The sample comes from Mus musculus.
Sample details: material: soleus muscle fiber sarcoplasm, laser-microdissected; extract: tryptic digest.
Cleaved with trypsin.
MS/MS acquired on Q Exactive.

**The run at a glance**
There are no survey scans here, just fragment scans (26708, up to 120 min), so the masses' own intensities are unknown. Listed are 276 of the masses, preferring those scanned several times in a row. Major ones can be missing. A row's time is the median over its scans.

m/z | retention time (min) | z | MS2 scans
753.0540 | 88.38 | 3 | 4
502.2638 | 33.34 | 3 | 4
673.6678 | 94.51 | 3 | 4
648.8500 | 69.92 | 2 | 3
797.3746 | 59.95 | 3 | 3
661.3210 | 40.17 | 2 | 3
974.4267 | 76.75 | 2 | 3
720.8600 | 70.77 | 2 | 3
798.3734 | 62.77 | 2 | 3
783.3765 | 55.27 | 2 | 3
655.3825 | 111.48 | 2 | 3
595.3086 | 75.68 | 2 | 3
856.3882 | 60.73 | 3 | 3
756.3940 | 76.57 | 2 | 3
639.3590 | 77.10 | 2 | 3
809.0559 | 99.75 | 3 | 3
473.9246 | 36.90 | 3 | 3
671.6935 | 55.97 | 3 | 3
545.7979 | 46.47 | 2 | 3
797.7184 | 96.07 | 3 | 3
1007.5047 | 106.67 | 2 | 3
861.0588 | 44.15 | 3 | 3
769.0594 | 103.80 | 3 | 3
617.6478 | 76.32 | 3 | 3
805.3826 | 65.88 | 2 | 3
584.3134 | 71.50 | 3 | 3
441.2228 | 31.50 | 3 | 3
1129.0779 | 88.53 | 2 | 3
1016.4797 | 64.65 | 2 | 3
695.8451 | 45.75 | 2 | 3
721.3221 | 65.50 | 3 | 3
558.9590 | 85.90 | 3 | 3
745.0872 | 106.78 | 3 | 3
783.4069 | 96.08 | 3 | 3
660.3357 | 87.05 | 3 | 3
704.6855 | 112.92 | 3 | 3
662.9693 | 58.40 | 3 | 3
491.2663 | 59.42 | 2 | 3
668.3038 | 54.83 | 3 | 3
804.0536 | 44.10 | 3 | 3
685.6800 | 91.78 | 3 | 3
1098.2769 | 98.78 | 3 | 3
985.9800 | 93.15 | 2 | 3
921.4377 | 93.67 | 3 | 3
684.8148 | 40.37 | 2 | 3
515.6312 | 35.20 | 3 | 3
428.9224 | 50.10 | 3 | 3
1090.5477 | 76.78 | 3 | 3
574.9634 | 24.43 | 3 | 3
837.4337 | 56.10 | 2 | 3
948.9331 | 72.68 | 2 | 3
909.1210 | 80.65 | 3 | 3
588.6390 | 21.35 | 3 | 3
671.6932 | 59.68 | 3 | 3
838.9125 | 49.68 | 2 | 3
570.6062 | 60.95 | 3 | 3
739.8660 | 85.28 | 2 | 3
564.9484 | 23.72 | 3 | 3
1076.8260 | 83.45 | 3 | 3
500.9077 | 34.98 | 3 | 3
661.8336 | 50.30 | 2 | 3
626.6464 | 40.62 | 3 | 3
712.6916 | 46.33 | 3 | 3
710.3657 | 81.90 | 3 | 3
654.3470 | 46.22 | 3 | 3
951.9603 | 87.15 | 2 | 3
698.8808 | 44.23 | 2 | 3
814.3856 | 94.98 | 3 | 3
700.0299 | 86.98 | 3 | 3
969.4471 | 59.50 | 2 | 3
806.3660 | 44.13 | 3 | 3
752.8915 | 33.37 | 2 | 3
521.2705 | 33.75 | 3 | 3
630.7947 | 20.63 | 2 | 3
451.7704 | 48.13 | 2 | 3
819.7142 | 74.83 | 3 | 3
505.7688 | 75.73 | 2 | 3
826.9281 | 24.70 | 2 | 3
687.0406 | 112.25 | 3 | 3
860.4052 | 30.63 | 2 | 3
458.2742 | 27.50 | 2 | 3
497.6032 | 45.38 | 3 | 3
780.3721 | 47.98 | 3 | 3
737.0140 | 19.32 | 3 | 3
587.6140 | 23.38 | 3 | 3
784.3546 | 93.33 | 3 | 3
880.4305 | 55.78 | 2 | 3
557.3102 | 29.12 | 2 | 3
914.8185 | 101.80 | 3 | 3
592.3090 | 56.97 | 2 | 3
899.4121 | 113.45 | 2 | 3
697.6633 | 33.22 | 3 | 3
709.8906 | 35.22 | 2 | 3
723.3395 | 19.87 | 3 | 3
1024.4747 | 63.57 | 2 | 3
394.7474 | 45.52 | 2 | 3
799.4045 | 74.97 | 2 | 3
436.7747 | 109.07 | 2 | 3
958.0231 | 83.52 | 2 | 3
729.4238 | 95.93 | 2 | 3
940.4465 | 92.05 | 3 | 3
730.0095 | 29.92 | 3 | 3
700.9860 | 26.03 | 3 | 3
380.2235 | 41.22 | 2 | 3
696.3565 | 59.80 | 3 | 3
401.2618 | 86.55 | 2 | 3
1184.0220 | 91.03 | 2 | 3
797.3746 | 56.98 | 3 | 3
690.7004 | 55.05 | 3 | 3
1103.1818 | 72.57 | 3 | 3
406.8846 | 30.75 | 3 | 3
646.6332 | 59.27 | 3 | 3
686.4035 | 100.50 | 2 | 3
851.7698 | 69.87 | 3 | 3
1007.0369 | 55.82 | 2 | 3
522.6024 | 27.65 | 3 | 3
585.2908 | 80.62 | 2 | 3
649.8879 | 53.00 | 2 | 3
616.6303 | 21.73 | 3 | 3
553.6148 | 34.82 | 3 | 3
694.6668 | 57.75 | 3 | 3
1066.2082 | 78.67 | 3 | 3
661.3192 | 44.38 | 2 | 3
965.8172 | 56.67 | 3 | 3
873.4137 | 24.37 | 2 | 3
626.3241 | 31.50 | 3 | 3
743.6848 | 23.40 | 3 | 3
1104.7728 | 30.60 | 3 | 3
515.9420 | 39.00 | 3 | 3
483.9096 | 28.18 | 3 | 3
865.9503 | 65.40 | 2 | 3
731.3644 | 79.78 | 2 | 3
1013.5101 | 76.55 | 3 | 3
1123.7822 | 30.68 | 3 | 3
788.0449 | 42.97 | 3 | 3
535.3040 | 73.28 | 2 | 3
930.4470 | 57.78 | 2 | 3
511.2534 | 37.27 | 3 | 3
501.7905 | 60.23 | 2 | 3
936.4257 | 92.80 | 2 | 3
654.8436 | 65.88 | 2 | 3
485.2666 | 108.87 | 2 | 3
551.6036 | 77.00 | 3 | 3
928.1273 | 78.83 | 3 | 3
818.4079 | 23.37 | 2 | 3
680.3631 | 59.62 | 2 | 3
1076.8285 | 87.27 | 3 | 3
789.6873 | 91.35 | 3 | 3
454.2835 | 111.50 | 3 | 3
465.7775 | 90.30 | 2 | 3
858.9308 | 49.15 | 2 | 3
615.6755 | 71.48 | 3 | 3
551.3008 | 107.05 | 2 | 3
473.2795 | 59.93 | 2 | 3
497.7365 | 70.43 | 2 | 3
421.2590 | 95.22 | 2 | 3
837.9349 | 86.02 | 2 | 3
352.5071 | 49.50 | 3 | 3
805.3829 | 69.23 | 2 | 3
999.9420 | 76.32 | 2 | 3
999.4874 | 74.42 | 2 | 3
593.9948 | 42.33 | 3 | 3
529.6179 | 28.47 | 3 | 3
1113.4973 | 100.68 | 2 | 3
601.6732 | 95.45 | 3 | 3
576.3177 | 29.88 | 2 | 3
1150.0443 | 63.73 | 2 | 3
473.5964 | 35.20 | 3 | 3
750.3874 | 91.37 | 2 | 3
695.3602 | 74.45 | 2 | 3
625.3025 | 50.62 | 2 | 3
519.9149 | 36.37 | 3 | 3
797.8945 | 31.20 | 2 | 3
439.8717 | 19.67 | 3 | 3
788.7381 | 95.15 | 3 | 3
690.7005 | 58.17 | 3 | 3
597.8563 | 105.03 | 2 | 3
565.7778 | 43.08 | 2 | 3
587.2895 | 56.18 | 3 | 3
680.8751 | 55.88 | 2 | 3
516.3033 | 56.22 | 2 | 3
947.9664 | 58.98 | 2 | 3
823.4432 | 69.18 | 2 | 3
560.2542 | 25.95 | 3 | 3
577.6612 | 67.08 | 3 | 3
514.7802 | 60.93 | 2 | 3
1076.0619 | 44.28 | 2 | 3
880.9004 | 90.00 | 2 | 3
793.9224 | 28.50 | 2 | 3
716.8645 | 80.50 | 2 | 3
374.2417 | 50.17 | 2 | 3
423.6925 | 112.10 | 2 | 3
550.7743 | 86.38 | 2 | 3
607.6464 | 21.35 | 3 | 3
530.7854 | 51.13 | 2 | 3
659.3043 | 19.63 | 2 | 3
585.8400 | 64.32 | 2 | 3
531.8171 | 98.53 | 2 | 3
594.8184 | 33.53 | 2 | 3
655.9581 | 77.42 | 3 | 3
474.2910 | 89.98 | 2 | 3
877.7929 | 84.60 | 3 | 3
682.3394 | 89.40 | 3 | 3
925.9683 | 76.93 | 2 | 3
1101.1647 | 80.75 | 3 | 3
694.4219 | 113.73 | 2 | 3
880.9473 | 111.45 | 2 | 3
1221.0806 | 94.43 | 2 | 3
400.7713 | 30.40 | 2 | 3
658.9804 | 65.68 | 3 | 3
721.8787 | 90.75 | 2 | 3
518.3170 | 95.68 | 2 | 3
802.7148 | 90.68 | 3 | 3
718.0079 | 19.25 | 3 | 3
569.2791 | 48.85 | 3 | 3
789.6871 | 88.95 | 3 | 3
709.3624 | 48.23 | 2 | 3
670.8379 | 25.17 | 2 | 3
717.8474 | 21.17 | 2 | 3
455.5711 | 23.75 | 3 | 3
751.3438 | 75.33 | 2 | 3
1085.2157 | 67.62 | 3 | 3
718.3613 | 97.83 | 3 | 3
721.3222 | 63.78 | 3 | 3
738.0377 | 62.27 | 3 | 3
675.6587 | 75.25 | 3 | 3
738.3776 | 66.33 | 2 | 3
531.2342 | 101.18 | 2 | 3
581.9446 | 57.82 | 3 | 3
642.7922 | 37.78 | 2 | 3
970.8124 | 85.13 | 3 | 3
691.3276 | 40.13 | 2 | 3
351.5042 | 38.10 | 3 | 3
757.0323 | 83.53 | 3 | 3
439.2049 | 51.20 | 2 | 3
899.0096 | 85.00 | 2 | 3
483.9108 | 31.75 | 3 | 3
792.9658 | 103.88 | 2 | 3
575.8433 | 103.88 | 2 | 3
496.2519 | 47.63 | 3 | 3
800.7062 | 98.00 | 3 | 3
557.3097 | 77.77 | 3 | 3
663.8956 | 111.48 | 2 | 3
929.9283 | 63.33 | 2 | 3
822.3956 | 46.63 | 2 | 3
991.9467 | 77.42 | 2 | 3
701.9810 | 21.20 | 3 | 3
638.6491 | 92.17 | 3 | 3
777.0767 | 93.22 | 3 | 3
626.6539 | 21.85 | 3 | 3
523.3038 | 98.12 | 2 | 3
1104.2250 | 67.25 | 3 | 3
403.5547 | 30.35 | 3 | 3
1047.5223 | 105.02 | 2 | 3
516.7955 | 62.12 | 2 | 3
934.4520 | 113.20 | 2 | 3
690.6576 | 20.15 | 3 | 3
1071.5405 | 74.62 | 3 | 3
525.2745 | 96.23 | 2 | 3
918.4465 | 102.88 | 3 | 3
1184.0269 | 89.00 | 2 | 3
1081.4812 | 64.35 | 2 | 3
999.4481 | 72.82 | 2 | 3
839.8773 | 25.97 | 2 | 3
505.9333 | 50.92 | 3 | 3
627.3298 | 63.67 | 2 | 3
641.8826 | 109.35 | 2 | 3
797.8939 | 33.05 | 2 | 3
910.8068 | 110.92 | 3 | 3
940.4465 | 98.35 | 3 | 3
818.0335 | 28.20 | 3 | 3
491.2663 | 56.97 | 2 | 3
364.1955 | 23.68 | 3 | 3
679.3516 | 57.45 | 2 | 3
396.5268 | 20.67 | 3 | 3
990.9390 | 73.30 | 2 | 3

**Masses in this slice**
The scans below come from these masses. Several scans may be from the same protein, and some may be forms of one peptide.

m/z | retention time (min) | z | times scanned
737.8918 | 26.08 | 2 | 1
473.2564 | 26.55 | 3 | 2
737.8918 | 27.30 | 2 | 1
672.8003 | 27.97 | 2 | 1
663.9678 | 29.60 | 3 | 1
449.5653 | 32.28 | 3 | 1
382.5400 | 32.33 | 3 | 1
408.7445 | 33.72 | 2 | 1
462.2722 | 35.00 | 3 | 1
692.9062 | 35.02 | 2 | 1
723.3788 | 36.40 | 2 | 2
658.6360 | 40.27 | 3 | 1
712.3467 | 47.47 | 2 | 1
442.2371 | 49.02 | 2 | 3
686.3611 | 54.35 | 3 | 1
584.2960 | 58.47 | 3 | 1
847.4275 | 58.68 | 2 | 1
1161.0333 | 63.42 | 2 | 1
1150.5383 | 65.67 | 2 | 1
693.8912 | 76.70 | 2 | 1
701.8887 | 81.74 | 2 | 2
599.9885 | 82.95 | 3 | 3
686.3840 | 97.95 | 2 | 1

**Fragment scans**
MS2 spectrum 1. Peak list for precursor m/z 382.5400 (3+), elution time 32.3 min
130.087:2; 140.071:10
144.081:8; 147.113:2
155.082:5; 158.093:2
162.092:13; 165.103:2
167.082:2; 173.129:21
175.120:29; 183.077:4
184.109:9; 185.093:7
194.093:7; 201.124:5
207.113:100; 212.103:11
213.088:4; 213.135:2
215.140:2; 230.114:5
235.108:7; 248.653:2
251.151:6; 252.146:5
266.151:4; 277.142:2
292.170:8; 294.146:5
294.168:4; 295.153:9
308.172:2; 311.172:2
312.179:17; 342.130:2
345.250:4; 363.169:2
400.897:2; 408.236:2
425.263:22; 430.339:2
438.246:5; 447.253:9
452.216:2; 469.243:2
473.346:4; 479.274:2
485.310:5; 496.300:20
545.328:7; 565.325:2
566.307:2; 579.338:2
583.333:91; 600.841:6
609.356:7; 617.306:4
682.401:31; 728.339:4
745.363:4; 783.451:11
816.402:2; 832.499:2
Candidate: SFQTVSALHR - 0.99
Protein: Myosin-7 (Myh7, Q91Z83) (or a close relative)
What each peak is: {"207.113": "a2", "583.333": "y5", "682.401": "y6", "175.120": "y1", "425.263": "y3", "173.129": "internal TV-CO", "496.300": "y4", "312.179": "y2", "212.103": "internal QT-H2O", "783.451": "y7", "295.153": "y2-NH3", "447.253": "y8-H2O++", "292.170": "y5++", "235.108": "b2", "251.151": "internal LH", "201.124": "internal TV", "230.114": "internal QT", "294.168": "y2-H2O", "566.307": "y5-NH3", "158.093": "y1-NH3", "213.135": "y3++", "408.236": "y3-NH3", "479.274": "y4-NH3", "565.325": "y5-H2O", "248.653": "y4++", "363.169": "b3"}

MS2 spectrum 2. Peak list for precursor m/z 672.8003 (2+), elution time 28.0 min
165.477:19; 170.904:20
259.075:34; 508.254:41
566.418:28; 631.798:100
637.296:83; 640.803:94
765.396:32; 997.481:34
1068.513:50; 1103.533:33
Candidate: EM(+15.99)ATMKEEFGR - 0.99
Protein: Myosin-7 (Myh7, Q91Z83)
What each peak is: {"640.803": "p-CH4SO++", "637.296": "y5", "1068.513": "y9", "508.254": "y4", "997.481": "y8", "259.075": "b2-H2O", "765.396": "y6"}

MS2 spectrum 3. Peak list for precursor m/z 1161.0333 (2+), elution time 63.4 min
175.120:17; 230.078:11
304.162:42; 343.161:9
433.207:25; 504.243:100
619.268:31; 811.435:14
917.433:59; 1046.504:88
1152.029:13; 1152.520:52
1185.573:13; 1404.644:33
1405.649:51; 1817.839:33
Candidate: NDLQLQVQAEQDNLADAEER with a sodium ion in place of a proton (+21.982 Da); the site is not settled - 0.40
Protein: Myosin-7 (Myh7, Q91Z83), if the peptide is right
What each peak is: {"504.243": "y4", "1046.504": "y18++", "917.433": "y8", "1152.520": "p-NH3++", "1405.649": "b12 isotope", "304.162": "y2", "1817.839": "b16", "1404.644": "b12", "619.268": "y5", "433.207": "y3", "175.120": "y1", "811.435": "b7", "1152.029": "p-H2O++", "230.078": "b2", "343.161": "b3"}

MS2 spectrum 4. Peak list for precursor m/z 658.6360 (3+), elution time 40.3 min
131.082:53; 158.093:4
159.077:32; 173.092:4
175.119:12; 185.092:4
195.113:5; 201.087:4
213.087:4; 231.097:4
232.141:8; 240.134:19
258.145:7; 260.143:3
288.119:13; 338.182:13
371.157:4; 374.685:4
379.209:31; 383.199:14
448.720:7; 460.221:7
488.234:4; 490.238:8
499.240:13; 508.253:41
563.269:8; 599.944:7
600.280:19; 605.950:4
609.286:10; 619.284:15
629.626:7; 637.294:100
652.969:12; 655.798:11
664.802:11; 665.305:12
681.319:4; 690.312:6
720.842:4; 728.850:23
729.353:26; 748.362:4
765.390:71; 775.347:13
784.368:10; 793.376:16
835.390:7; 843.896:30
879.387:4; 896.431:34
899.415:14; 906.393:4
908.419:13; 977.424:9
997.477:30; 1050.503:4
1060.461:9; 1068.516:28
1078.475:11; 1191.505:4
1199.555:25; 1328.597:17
Against scan 2, the neutral mass is about 629.30 Da heavier. Shared peaks include that scan's y4, y5, y6, y8 and y9.
Candidate: SAETEKEMATMKEEFGR - 0.99
Protein: Myosin-7 (Myh7, Q91Z83)
What each peak is: {"637.294": "y5", "765.390": "y6", "131.082": "a2", "508.253": "y4", "896.431": "y7", "159.077": "b2", "379.209": "y3", "997.477": "y8", "843.896": "y14++", "1068.516": "y9", "729.353": "y12++ isotope", "1199.555": "y10", "728.850": "y12++", "240.134": "internal EK-H2O", "600.280": "y10++", "1328.597": "y11", "793.376": "y13++", "619.284": "y5-H2O", "383.199": "y6++", "899.415": "y15-H2O++", "775.347": "b7", "288.119": "b3", "499.240": "y8++", "908.419": "y15++", "175.119": "y1", "665.305": "y11++ isotope", "664.802": "y11++", "1078.475": "b10", "655.798": "y11-H2O++", "784.368": "y13-H2O++", "1060.461": "b10-H2O", "977.424": "b9", "232.141": "y2", "490.238": "y4-H2O", "629.626": "y16+++", "448.720": "y7++", "258.145": "internal EK", "835.390": "y14-NH3++", "460.221": "internal KEMA", "173.092": "internal AT", "231.097": "internal ET", "906.393": "b8", "488.234": "internal ETEK", "213.087": "internal ET-H2O", "605.950": "y15+++", "1050.503": "y9-H2O", "1191.505": "b11-H2O", "371.157": "b4-H2O", "201.087": "internal AE", "374.685": "y6-NH3++", "158.093": "y1-NH3", "748.362": "y6-NH3", "260.143": "internal MK"}

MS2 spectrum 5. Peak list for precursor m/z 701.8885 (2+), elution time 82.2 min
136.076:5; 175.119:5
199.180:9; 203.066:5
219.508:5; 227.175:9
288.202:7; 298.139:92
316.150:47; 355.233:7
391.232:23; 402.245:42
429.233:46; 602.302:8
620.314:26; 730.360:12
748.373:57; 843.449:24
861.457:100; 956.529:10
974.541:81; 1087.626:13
Candidate: DSLLIIQW(+31.99)NIR - 0.90
Protein: Myosin-7 (Myh7, Q91Z83)
What each peak is: {"861.457": "y6", "298.139": "b3-H2O", "974.541": "y7", "748.373": "y5", "316.150": "b3", "429.233": "b4", "402.245": "y3", "620.314": "y4", "1087.626": "y8", "199.180": "internal LL-CO", "227.175": "internal LL", "602.302": "y4-H2O", "355.233": "internal IIQ", "288.202": "y2", "203.066": "b2", "175.119": "y1"}

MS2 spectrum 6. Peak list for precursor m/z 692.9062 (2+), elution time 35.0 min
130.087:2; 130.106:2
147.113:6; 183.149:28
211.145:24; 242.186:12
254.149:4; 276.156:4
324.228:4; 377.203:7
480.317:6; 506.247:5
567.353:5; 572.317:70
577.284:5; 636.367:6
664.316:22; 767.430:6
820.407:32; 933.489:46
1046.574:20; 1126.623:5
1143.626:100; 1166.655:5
Candidate: IKPLLK(+27.99)SAETEK - 0.90
Protein: Myosin-7 (Myh7, Q91Z83) (or a close relative)
What each peak is: {"1143.626": "y10", "572.317": "y10++", "933.489": "y8", "820.407": "y7", "183.149": "internal PL-CO", "211.145": "internal PL", "664.316": "y6", "1046.574": "y9", "242.186": "b2", "377.203": "y3", "636.367": "y11++", "147.113": "y1", "480.317": "internal PLLK(+27.99)", "577.284": "y5", "567.353": "internal PLLK(+27.99)S", "506.247": "y4", "276.156": "y2", "324.228": "internal PLL", "130.087": "y1-NH3"}

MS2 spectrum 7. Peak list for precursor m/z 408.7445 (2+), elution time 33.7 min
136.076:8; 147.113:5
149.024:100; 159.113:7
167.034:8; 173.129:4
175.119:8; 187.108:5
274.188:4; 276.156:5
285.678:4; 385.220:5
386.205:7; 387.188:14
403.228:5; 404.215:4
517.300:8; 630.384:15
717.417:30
Candidate: VSLLQEK - 0.99
Protein: Myosin-7 (Myh7, Q91Z83) (or a close relative)
What each peak is: {"717.417": "y6", "630.384": "y5", "387.188": "y3-NH3", "517.300": "y4", "386.205": "y3-H2O", "159.113": "a2", "276.156": "y2", "187.108": "b2", "147.113": "y1", "404.215": "y3"}

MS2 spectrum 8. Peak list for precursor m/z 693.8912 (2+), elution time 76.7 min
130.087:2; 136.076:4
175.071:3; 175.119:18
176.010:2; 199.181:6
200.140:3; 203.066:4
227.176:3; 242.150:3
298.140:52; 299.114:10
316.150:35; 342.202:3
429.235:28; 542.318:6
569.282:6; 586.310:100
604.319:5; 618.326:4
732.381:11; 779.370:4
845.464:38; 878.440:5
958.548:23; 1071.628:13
Compared with scan 5, this peptide measures about 15.99 Da lighter. Shared peaks include that scan's b2, b3, b4 and y1. Shifted by that mass: that scan's y4 to 604.319, y5 to 732.381, y6 to 845.464, y7 to 958.548, y8 to 1071.628.
Candidate: DSLLIIQW(+15.99)NIR - 0.70
Protein: Myosin-7 (Myh7, Q91Z83), if the peptide is right
What each peak is: {"586.310": "y4-H2O", "298.140": "b3-H2O", "845.464": "y6", "316.150": "b3", "429.235": "b4", "958.548": "y7", "175.119": "y1", "1071.628": "y8", "732.381": "y5", "199.181": "internal LL-CO", "542.318": "b5", "604.319": "y4", "203.066": "b2", "175.071": "a2", "242.150": "internal IQ", "227.176": "internal LL"}

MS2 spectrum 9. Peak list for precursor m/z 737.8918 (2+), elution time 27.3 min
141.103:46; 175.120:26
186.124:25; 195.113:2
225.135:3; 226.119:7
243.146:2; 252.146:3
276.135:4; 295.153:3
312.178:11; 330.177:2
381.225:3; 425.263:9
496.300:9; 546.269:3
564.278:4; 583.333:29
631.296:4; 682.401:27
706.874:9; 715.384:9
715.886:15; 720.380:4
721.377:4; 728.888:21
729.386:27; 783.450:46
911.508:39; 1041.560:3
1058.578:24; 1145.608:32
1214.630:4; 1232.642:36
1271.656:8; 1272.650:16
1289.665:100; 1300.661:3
Relative to scan 1, this peptide measures about 329.17 Da heavier. The peaks in common include that scan's y1, y2, y3, y4, y5, y6 and y7. Moved by the same mass: that scan's b2 to 564.278 (b5 here).
Candidate: (+57.02)-KGSSFQTVSALHR - 0.90
Protein: Myosin-7 (Myh7, Q91Z83) (or a close relative)
What each peak is: {"1289.665": "y12", "783.450": "y7", "911.508": "y8", "1232.642": "y11", "1145.608": "y10", "583.333": "y5", "729.386": "p-NH3++", "682.401": "y6", "175.120": "y1", "186.124": "b1", "1058.578": "y9", "728.888": "p-H2O++", "312.178": "y2", "425.263": "y3", "496.300": "y4", "1271.656": "y12-H2O", "226.119": "b2-NH3", "564.278": "b5", "1214.630": "y11-H2O", "276.135": "internal FQ", "1300.661": "b12", "295.153": "y2-NH3", "546.269": "b5-H2O", "225.135": "b2-H2O", "243.146": "b2", "330.177": "b3"}

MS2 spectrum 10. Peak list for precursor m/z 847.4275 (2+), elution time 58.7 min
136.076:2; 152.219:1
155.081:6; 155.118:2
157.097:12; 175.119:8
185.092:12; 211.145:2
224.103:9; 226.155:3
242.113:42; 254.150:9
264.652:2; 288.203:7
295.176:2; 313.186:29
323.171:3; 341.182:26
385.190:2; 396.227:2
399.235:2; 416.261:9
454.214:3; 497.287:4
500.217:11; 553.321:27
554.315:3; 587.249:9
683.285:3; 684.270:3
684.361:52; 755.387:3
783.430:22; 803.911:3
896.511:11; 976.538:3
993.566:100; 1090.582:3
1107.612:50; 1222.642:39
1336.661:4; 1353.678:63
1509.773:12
Candidate: SPGVMDNPLVMHQLR - 0.99
Protein: Myosin-7 (Myh7, Q91Z83)
What each peak is: {"993.566": "y8", "1353.678": "y11", "684.361": "y5", "1107.612": "y9", "242.113": "b3", "1222.642": "y10", "313.186": "a4", "553.321": "y4", "341.182": "b4", "783.430": "y6", "1509.773": "y13", "157.097": "a2", "185.092": "b2", "500.217": "internal PGVMD", "896.511": "y7", "416.261": "y3", "254.150": "internal PGV", "224.103": "b3-H2O", "587.249": "b6", "175.119": "y1", "288.203": "y2", "155.081": "internal PG", "1336.661": "y11-NH3", "497.287": "y8++", "755.387": "y13++", "454.214": "b5-H2O", "976.538": "y8-NH3", "684.270": "b7-NH3", "803.911": "y14++", "1090.582": "y9-NH3", "323.171": "b4-H2O", "683.285": "b7-H2O", "399.235": "y3-NH3", "385.190": "internal PGVM", "211.145": "internal PL"}

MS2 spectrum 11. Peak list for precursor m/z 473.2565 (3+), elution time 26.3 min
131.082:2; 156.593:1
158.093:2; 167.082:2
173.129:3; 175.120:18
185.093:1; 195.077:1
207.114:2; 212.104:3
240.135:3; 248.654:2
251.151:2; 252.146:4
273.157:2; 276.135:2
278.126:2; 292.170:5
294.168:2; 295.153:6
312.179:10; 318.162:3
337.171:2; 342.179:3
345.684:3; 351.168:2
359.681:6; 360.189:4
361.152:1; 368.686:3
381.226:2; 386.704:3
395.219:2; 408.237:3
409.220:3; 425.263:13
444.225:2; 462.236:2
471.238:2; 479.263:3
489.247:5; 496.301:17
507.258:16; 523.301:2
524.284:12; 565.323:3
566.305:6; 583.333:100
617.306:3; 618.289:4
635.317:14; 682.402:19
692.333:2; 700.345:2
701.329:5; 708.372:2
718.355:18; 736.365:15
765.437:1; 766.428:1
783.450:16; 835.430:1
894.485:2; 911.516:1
Relative to scan 9, this peptide measures about 57.02 Da lighter. The peaks in common include scan 9's y1, y2, y3, y4, y5, y6, y7 and y8. Moved by the same mass: scan 9's b3 to 273.157, b5 to 507.258.
Candidate: KGSSFQTVSALHR - 0.99
Protein: Myosin-7 (Myh7, Q91Z83) (or a close relative)
What each peak is: {"583.333": "y5", "682.402": "y6", "718.355": "b7-H2O", "175.120": "y1", "496.301": "y4", "783.450": "y7", "507.258": "b5", "736.365": "b7", "635.317": "b6", "425.263": "y3", "312.179": "y2", "295.153": "y2-NH3", "359.681": "b7-H2O++", "566.305": "y5-NH3", "489.247": "b5-H2O", "292.170": "y5++", "360.189": "b4", "618.289": "b6-NH3", "342.179": "b4-H2O", "409.220": "b8-H2O++", "479.263": "a5", "368.686": "b7++", "318.162": "b6++", "408.237": "y3-NH3", "617.306": "b6-H2O", "565.323": "y5-H2O", "158.093": "y1-NH3", "276.135": "internal FQ", "251.151": "internal LH", "894.485": "y8-NH3", "273.157": "b3", "248.654": "y4++", "708.372": "a7", "294.168": "y2-H2O", "835.430": "b8", "765.437": "y7-H2O", "911.516": "y8", "156.593": "y2++", "766.428": "y7-NH3"}

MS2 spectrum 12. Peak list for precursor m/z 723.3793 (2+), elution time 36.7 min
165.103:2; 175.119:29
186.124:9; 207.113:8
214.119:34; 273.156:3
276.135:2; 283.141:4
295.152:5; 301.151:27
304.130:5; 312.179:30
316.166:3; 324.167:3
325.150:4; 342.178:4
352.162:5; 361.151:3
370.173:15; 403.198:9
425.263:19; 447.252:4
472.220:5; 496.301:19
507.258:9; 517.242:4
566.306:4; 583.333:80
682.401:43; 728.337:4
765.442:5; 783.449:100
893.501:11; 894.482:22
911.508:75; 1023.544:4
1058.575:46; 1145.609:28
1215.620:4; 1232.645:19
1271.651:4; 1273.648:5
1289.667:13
Relative to scan 11, the neutral mass is about 28.00 Da heavier. Shared peaks include that scan's y1, y2, y3, y4, y5, y6, y7 and y8. Moved by the same mass: that scan's b3 to 301.151.
Candidate: K(+27.99)GSSFQTVSALHR - 0.65; alternatively (+27.99)-KGSSFQTVSALHR - 0.20
Positional isomers that this scan does not fully resolve.
Protein: Myosin-7 (Myh7, Q91Z83) (or a close relative)
What each peak is, taking the likeliest candidate: {"783.449": "y7", "583.333": "y5", "911.508": "y8", "1058.575": "y9", "682.401": "y6", "214.119": "b2", "312.179": "y2", "175.119": "y1", "1145.609": "y10", "301.151": "b3", "894.482": "y8-NH3", "425.263": "y3", "496.301": "y4", "1232.645": "y11", "370.173": "b4-H2O", "1289.667": "y12", "893.501": "y8-H2O", "186.124": "a2", "765.442": "y7-H2O", "295.152": "y2-NH3", "1215.620": "y11-NH3", "447.252": "y8-H2O++", "283.141": "b3-H2O", "566.306": "y5-NH3", "1271.651": "b12", "517.242": "b5-H2O", "273.156": "a3", "276.135": "internal FQ"}

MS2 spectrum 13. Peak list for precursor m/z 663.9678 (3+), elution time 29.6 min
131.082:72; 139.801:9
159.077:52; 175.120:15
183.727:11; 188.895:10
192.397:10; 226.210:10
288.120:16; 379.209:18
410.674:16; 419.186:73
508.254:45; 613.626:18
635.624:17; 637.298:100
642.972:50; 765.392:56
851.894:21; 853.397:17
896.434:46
Compared with scan 4, this peptide measures about 16.00 Da heavier. Shared peaks include scan 4's b2, b3, y1, y3, y4, y5, y6 and y7. Shifted by that mass, divided by the ion's charge: that scan's y14++ to 851.894.
Candidate: SAETEKEM(+15.99)ATMKEEFGR - 0.98
Protein: Myosin-7 (Myh7, Q91Z83)
What each peak is: {"637.298": "y5", "131.082": "a2", "765.392": "y6", "159.077": "b2", "896.434": "y7", "508.254": "y4", "851.894": "y14++", "379.209": "y3", "288.120": "b3", "175.120": "y1"}

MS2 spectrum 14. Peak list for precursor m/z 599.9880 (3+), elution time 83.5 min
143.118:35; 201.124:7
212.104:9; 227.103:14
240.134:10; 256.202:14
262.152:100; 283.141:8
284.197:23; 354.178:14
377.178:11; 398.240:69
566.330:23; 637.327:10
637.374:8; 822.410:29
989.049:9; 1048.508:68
Candidate: (+57.02)-ILNPAAIPEGQFIDSR - 0.75
Protein: Myosin-7 (Myh7, Q91Z83) (or a close relative), if the peptide is right
What each peak is: {"262.152": "y2", "398.240": "b3", "1048.508": "y9", "143.118": "a1", "822.410": "y7", "284.197": "b2", "566.330": "b5", "227.103": "internal PE", "354.178": "internal NPAA", "256.202": "a2", "377.178": "y3", "637.327": "y5", "240.134": "internal PAA", "212.104": "internal NP", "637.374": "b6", "283.141": "internal NPA"}

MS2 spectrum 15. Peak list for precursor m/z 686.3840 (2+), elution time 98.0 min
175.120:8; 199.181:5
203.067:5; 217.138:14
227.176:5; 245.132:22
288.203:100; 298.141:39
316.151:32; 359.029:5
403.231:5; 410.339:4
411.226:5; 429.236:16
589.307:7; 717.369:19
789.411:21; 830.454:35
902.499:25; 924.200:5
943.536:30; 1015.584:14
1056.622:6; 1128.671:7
Compared with scan 5, this peptide measures about 31.01 Da lighter. Recurring here: scan 5's b2, b3, b4, y1 and y2. Shifted by that mass: scan 5's y4 to 589.307, y5 to 717.369, y6 to 830.454, y7 to 943.536, y8 to 1056.622.
Candidate: DSLLIIQWN(+0.98)IR - 0.99
Protein: Myosin-7 (Myh7, Q91Z83)
What each peak is: {"288.203": "y2", "298.141": "b3-H2O", "830.454": "y6", "316.151": "b3", "943.536": "y7", "717.369": "y5", "429.236": "b4", "175.120": "y1", "589.307": "y4", "1056.622": "y8", "199.181": "internal LL-CO", "203.067": "b2", "403.231": "y3", "411.226": "b4-H2O", "227.176": "internal LL"}

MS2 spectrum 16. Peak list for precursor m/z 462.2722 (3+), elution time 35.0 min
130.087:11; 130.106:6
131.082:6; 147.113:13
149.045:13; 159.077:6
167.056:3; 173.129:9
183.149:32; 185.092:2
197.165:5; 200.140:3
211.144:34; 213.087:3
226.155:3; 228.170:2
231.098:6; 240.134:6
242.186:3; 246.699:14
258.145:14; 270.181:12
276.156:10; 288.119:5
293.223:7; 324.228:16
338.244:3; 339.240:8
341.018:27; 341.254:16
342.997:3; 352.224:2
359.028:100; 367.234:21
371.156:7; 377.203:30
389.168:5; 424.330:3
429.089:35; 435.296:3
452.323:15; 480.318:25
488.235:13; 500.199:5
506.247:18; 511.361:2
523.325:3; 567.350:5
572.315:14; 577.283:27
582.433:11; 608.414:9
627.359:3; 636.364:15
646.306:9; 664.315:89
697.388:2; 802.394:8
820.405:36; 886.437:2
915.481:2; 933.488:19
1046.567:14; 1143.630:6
The same neutral mass as scan 6, at another charge and at about the same time. The peaks in common include scan 6's y5, y6, y7, y8, y9, y10, y10++ and y11++.
Candidate: IKPLLK(+27.99)SAETEK - 0.90
Protein: Myosin-7 (Myh7, Q91Z83) (or a close relative)
What each peak is: {"664.315": "y6", "820.405": "y7", "211.144": "internal PL", "183.149": "internal PL-CO", "377.203": "y3", "577.283": "y5", "480.318": "internal PLLK(+27.99)", "933.488": "y8", "506.247": "y4", "324.228": "internal PLL", "452.323": "b4", "636.364": "y11++", "1046.567": "y9", "258.145": "y2-H2O", "572.315": "y10++", "488.235": "y4-H2O", "147.113": "y1", "270.181": "internal LK(+27.99)", "130.087": "y1-NH3", "276.156": "y2", "646.306": "y6-H2O", "339.240": "b3", "802.394": "y7-H2O", "159.077": "internal SA", "1143.630": "y10", "131.082": "internal SA-CO", "231.098": "internal ET", "389.168": "internal SAET", "288.119": "internal SAE", "567.350": "internal PLLK(+27.99)S", "213.087": "internal ET-H2O", "242.186": "b2", "435.296": "b4-NH3", "627.359": "y11-H2O++", "424.330": "a4", "226.155": "internal KP", "915.481": "y8-H2O"}

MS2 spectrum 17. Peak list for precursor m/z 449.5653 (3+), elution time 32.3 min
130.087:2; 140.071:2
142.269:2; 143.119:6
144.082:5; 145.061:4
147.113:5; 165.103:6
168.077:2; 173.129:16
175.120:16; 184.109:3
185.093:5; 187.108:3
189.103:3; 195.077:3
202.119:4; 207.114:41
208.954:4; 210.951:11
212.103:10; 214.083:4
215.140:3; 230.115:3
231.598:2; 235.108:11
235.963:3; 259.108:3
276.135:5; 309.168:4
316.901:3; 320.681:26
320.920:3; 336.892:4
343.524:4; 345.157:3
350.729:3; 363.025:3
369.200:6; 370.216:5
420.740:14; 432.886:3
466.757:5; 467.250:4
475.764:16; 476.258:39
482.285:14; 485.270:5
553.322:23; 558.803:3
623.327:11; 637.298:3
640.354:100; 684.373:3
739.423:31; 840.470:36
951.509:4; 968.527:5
Candidate: GSSFQTVSALH(+57.02)R - 0.90
Protein: Myosin-7 (Myh7, Q91Z83) (or a close relative)
What each peak is: {"640.354": "y5", "207.114": "internal SF-CO", "476.258": "y8-NH3++", "840.470": "y7", "739.423": "y6", "320.681": "y5++", "553.322": "y4", "175.120": "y1", "475.764": "y8-H2O++", "420.740": "y7++", "482.285": "y3", "235.108": "internal SF", "623.327": "y5-NH3", "212.103": "internal QT-H2O", "369.200": "y2", "968.527": "y8", "276.135": "internal FQ", "370.216": "y6++", "214.083": "b3-H2O", "951.509": "y8-NH3", "145.061": "b2", "202.119": "internal QT-CO", "187.108": "internal VS", "230.115": "internal QT"}

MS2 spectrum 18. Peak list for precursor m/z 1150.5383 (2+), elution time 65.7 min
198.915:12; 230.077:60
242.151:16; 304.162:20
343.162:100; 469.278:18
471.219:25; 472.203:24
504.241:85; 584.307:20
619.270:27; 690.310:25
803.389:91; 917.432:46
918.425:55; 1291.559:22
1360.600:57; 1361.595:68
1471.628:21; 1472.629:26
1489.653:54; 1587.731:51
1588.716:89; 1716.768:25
Candidate: NDLQLQVQAEQDN(+0.98)LADAEER - 0.85; alternatively NDLQLQVQ(+0.98)AEQDNLADAEER - 0.05
Positional isomers that this scan does not fully resolve.
Protein: Myosin-7 (Myh7, Q91Z83)
What each peak is, taking the likeliest candidate: {"343.162": "b3", "803.389": "y7", "1588.716": "y14", "504.241": "y4", "1361.595": "y12", "230.077": "b2", "918.425": "y8", "1489.653": "y13", "619.270": "y5", "1472.629": "y13-NH3", "690.310": "y6", "471.219": "b4", "1716.768": "y15", "472.203": "internal QDN(+0.98)L", "1471.628": "y13-H2O", "304.162": "y2", "584.307": "b5", "469.278": "internal QLQV", "242.151": "internal LQ"}

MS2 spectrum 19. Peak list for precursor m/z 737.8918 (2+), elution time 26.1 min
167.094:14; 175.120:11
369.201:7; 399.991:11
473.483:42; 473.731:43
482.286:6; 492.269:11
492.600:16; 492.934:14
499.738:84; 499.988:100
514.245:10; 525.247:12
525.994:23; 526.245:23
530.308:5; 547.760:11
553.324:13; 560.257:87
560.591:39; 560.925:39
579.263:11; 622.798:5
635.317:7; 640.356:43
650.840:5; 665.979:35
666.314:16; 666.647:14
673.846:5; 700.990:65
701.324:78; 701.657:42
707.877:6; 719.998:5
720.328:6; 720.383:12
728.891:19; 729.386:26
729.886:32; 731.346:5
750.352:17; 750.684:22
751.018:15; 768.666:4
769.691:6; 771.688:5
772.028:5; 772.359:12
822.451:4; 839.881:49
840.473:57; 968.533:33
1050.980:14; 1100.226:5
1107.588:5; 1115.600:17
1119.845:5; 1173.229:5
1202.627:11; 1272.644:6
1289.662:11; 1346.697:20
Compared with scan 11, this peptide measures about 57.02 Da heavier. The peaks in common include scan 11's b6 and y1. Moved by the same mass: that scan's y2 to 369.201, y3 to 482.286, y4 to 553.324, y5 to 640.356, y7 to 840.473.
Candidate: KGSSFQTVSALH(+57.02)R - 0.90
Protein: Myosin-7 (Myh7, Q91Z83) (or a close relative)
What each peak is: {"840.473": "y7", "640.356": "y5", "968.533": "y8", "729.886": "p-NH3++ isotope", "729.386": "p-NH3++", "1346.697": "y12", "728.891": "p-H2O++", "1115.600": "y9", "553.324": "y4", "175.120": "y1", "1202.627": "y10", "1289.662": "y11", "369.201": "y2", "635.317": "b6", "482.286": "y3", "1272.644": "y11-NH3", "673.846": "y12++", "650.840": "b12++"}

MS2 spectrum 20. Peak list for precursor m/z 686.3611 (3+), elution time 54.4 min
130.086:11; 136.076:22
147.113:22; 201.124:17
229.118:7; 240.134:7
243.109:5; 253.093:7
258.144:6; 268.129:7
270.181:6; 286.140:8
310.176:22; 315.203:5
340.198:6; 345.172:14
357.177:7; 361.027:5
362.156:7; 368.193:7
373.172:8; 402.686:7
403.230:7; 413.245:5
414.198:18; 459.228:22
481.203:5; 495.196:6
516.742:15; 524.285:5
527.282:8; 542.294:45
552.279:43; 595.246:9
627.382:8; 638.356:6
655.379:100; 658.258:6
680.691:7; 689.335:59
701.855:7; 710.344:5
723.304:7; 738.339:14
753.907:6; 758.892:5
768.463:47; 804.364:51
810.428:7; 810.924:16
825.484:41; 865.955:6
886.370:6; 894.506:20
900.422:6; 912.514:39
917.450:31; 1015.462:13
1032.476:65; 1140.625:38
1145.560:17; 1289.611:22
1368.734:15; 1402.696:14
Candidate: (+27.99)-KGAEKLLGSLDIDHNQYK - 0.85; alternatively KGAEK(+27.99)LLGSLDIDHNQYK - 0.05
Positional isomers that this scan does not fully resolve.
Protein: Myosin-7 (Myh7, Q91Z83) (or a close relative)
What each peak is, taking the likeliest candidate: {"655.379": "b6", "1032.476": "y8", "689.335": "y5", "804.364": "y6", "768.463": "b7", "542.294": "b5", "552.279": "y4", "825.484": "b8", "912.514": "b9", "1140.625": "b11", "917.450": "y7", "310.176": "y2", "147.113": "y1", "459.228": "y7++", "136.076": "imm Y", "1289.611": "y11", "894.506": "b9-H2O", "414.198": "b4", "201.124": "internal SL", "1145.560": "y9", "516.742": "y8++", "1368.734": "b13", "1402.696": "y12", "345.172": "y5++", "130.086": "y1-NH3", "373.172": "internal GSLD", "627.382": "a6", "701.855": "y12++", "240.134": "internal EK-H2O", "402.686": "y6++", "810.428": "b15++", "680.691": "p-NH3+++", "253.093": "internal DH", "229.118": "internal LD", "268.129": "b3-NH3", "258.144": "internal EK", "638.356": "b6-NH3", "495.196": "internal DHNQ", "900.422": "y7-NH3", "481.203": "internal DIDH", "413.245": "b8++", "243.109": "internal NQ", "524.285": "b5-H2O"}

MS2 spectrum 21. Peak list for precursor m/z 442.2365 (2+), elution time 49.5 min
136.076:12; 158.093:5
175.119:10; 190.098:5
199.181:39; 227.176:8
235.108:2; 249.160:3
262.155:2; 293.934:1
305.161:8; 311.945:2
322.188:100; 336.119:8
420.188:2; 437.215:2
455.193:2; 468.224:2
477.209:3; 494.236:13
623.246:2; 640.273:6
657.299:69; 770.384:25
Candidate: ILYGDFR - 0.99
Protein: Myosin-7 (Myh7, Q91Z83) (or a close relative)
What each peak is: {"322.188": "y2", "657.299": "y5", "199.181": "a2", "770.384": "y6", "494.236": "y4", "136.076": "imm Y", "175.119": "y1", "336.119": "internal YGD", "227.176": "b2", "305.161": "y2-NH3", "640.273": "y5-NH3", "158.093": "y1-NH3", "477.209": "y4-NH3", "437.215": "y3", "420.188": "y3-NH3"}

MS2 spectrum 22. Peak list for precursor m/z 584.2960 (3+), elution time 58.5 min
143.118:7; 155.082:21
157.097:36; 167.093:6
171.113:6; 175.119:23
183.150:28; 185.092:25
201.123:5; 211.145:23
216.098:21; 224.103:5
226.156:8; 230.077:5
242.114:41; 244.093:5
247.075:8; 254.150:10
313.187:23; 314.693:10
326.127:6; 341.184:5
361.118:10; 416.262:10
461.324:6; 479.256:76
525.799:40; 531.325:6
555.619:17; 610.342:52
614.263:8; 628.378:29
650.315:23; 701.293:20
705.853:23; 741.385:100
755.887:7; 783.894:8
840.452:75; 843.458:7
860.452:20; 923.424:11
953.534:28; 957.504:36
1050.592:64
Compared with scan 10, this peptide measures about 57.03 Da heavier. Recurring here: that scan's b2, b3, b4, y1 and y3. Moved by the same mass: that scan's y4 to 610.342, y5 to 741.385, y6 to 840.452, y7 to 953.534, y8 to 1050.592.
Candidate: SPGVMDNPLVMH(+57.02)QLR - 0.75
Protein: Myosin-7 (Myh7, Q91Z83), if the peptide is right
What each peak is: {"741.385": "y5", "840.452": "y6", "1050.592": "y8", "610.342": "y4", "242.114": "b3", "525.799": "y8++", "157.097": "a2", "953.534": "y7", "183.150": "internal PL-CO", "185.092": "b2", "175.119": "y1", "313.187": "a4", "705.853": "y11++", "211.145": "internal PL", "155.082": "internal PG", "701.293": "b7", "416.262": "y3", "254.150": "internal PGV", "361.118": "internal MDN", "783.894": "y13++", "614.263": "internal PGVMDN", "247.075": "internal MD", "326.127": "internal MH(+57.02)", "230.077": "internal DN", "341.184": "b4", "224.103": "b3-H2O"}

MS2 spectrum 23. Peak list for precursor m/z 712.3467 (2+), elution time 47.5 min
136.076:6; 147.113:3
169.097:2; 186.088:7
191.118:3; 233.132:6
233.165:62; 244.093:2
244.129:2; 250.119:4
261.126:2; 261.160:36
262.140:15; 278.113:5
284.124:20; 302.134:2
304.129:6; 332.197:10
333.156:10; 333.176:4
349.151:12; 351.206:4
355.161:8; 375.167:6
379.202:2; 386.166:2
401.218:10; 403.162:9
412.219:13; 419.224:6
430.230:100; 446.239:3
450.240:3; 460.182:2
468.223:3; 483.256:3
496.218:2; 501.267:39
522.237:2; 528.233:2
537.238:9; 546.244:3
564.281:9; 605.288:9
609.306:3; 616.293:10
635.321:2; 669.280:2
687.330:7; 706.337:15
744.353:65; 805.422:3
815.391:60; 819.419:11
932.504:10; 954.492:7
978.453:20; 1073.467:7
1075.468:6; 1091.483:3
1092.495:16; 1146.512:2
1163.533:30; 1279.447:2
Candidate: LFANYAGADAPADK - 0.99
Protein: Myosin-7 (Myh7, Q91Z83)
What each peak is: {"430.230": "y4", "744.353": "y8", "233.165": "a2", "815.391": "y9", "501.267": "y5", "261.160": "b2", "1163.533": "y12", "284.124": "internal DAP", "978.453": "y10", "1092.495": "y11", "262.140": "y2", "412.219": "y4-H2O", "349.151": "internal ANY", "332.197": "b3", "333.156": "internal FAN", "616.293": "y6", "355.161": "internal ADAP", "186.088": "internal AN", "687.330": "y7", "136.076": "imm Y", "1075.468": "y11-NH3", "278.113": "internal NY", "250.119": "internal NY-CO", "333.176": "y3", "609.306": "b5", "147.113": "y1", "483.256": "y5-H2O", "446.239": "b4", "496.218": "internal FANY", "169.097": "internal AP", "1146.512": "y12-NH3", "244.093": "internal GAD", "244.129": "y2-H2O"}

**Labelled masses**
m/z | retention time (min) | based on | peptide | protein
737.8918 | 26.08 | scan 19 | KGSSFQTVSALH(+57.02)R | Myh7 (or a close relative)
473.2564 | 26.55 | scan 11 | KGSSFQTVSALHR | Myh7 (or a close relative)
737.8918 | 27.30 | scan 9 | (+57.02)-KGSSFQTVSALHR | Myh7 (or a close relative)
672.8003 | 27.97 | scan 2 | EM(+15.99)ATMKEEFGR | Myh7
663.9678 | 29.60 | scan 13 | SAETEKEM(+15.99)ATMKEEFGR | Myh7
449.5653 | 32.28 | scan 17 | GSSFQTVSALH(+57.02)R | Myh7 (or a close relative)
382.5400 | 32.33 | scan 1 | SFQTVSALHR | Myh7 (or a close relative)
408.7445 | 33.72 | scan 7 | VSLLQEK | Myh7 (or a close relative)
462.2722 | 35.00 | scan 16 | IKPLLK(+27.99)SAETEK | Myh7 (or a close relative)
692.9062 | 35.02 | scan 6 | IKPLLK(+27.99)SAETEK | Myh7 (or a close relative)
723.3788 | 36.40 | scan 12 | K(+27.99)GSSFQTVSALHR (site uncertain) | Myh7 (or a close relative)
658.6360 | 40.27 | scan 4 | SAETEKEMATMKEEFGR | Myh7
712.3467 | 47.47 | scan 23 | LFANYAGADAPADK | Myh7
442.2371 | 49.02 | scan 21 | ILYGDFR | Myh7 (or a close relative)
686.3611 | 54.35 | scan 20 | (+27.99)-KGAEKLLGSLDIDHNQYK (site uncertain) | Myh7 (or a close relative)
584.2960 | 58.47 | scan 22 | SPGVMDNPLVMH(+57.02)QLR (uncertain) | Myh7, if the peptide is right
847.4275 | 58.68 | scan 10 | SPGVMDNPLVMHQLR | Myh7
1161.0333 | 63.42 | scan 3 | NDLQLQVQAEQDNLADAEER and a sodium ion in place of a proton (+21.982 Da), position not fixed by the fragments (only a guess) | Myh7, if the peptide is right
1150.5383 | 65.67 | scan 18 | NDLQLQVQAEQDN(+0.98)LADAEER (site uncertain) | Myh7
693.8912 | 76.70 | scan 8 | DSLLIIQW(+15.99)NIR (uncertain) | Myh7, if the peptide is right
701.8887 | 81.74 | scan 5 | DSLLIIQW(+31.99)NIR | Myh7
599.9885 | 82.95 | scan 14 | (+57.02)-ILNPAAIPEGQFIDSR (uncertain) | Myh7 (or a close relative), if the peptide is right
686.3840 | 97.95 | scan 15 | DSLLIIQWN(+0.98)IR | Myh7

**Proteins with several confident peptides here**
- Scans 1, 2, 4, 5, 6, 7, 9, 10, 11, 12, 13, 15, 16, 17, 18, 19, 20, 21 and 23: 13 peptides of Myosin-7 (Myh7, Q91Z83). These scans cover residues 620-633, 640-652, 680-694, 713-719, 740-757, 809-819, 836-858 and 878-904 of its 1935 residues. 7 of the peptides could also come from a close relative. Scans 3, 8, 14 and 22 may belong here too.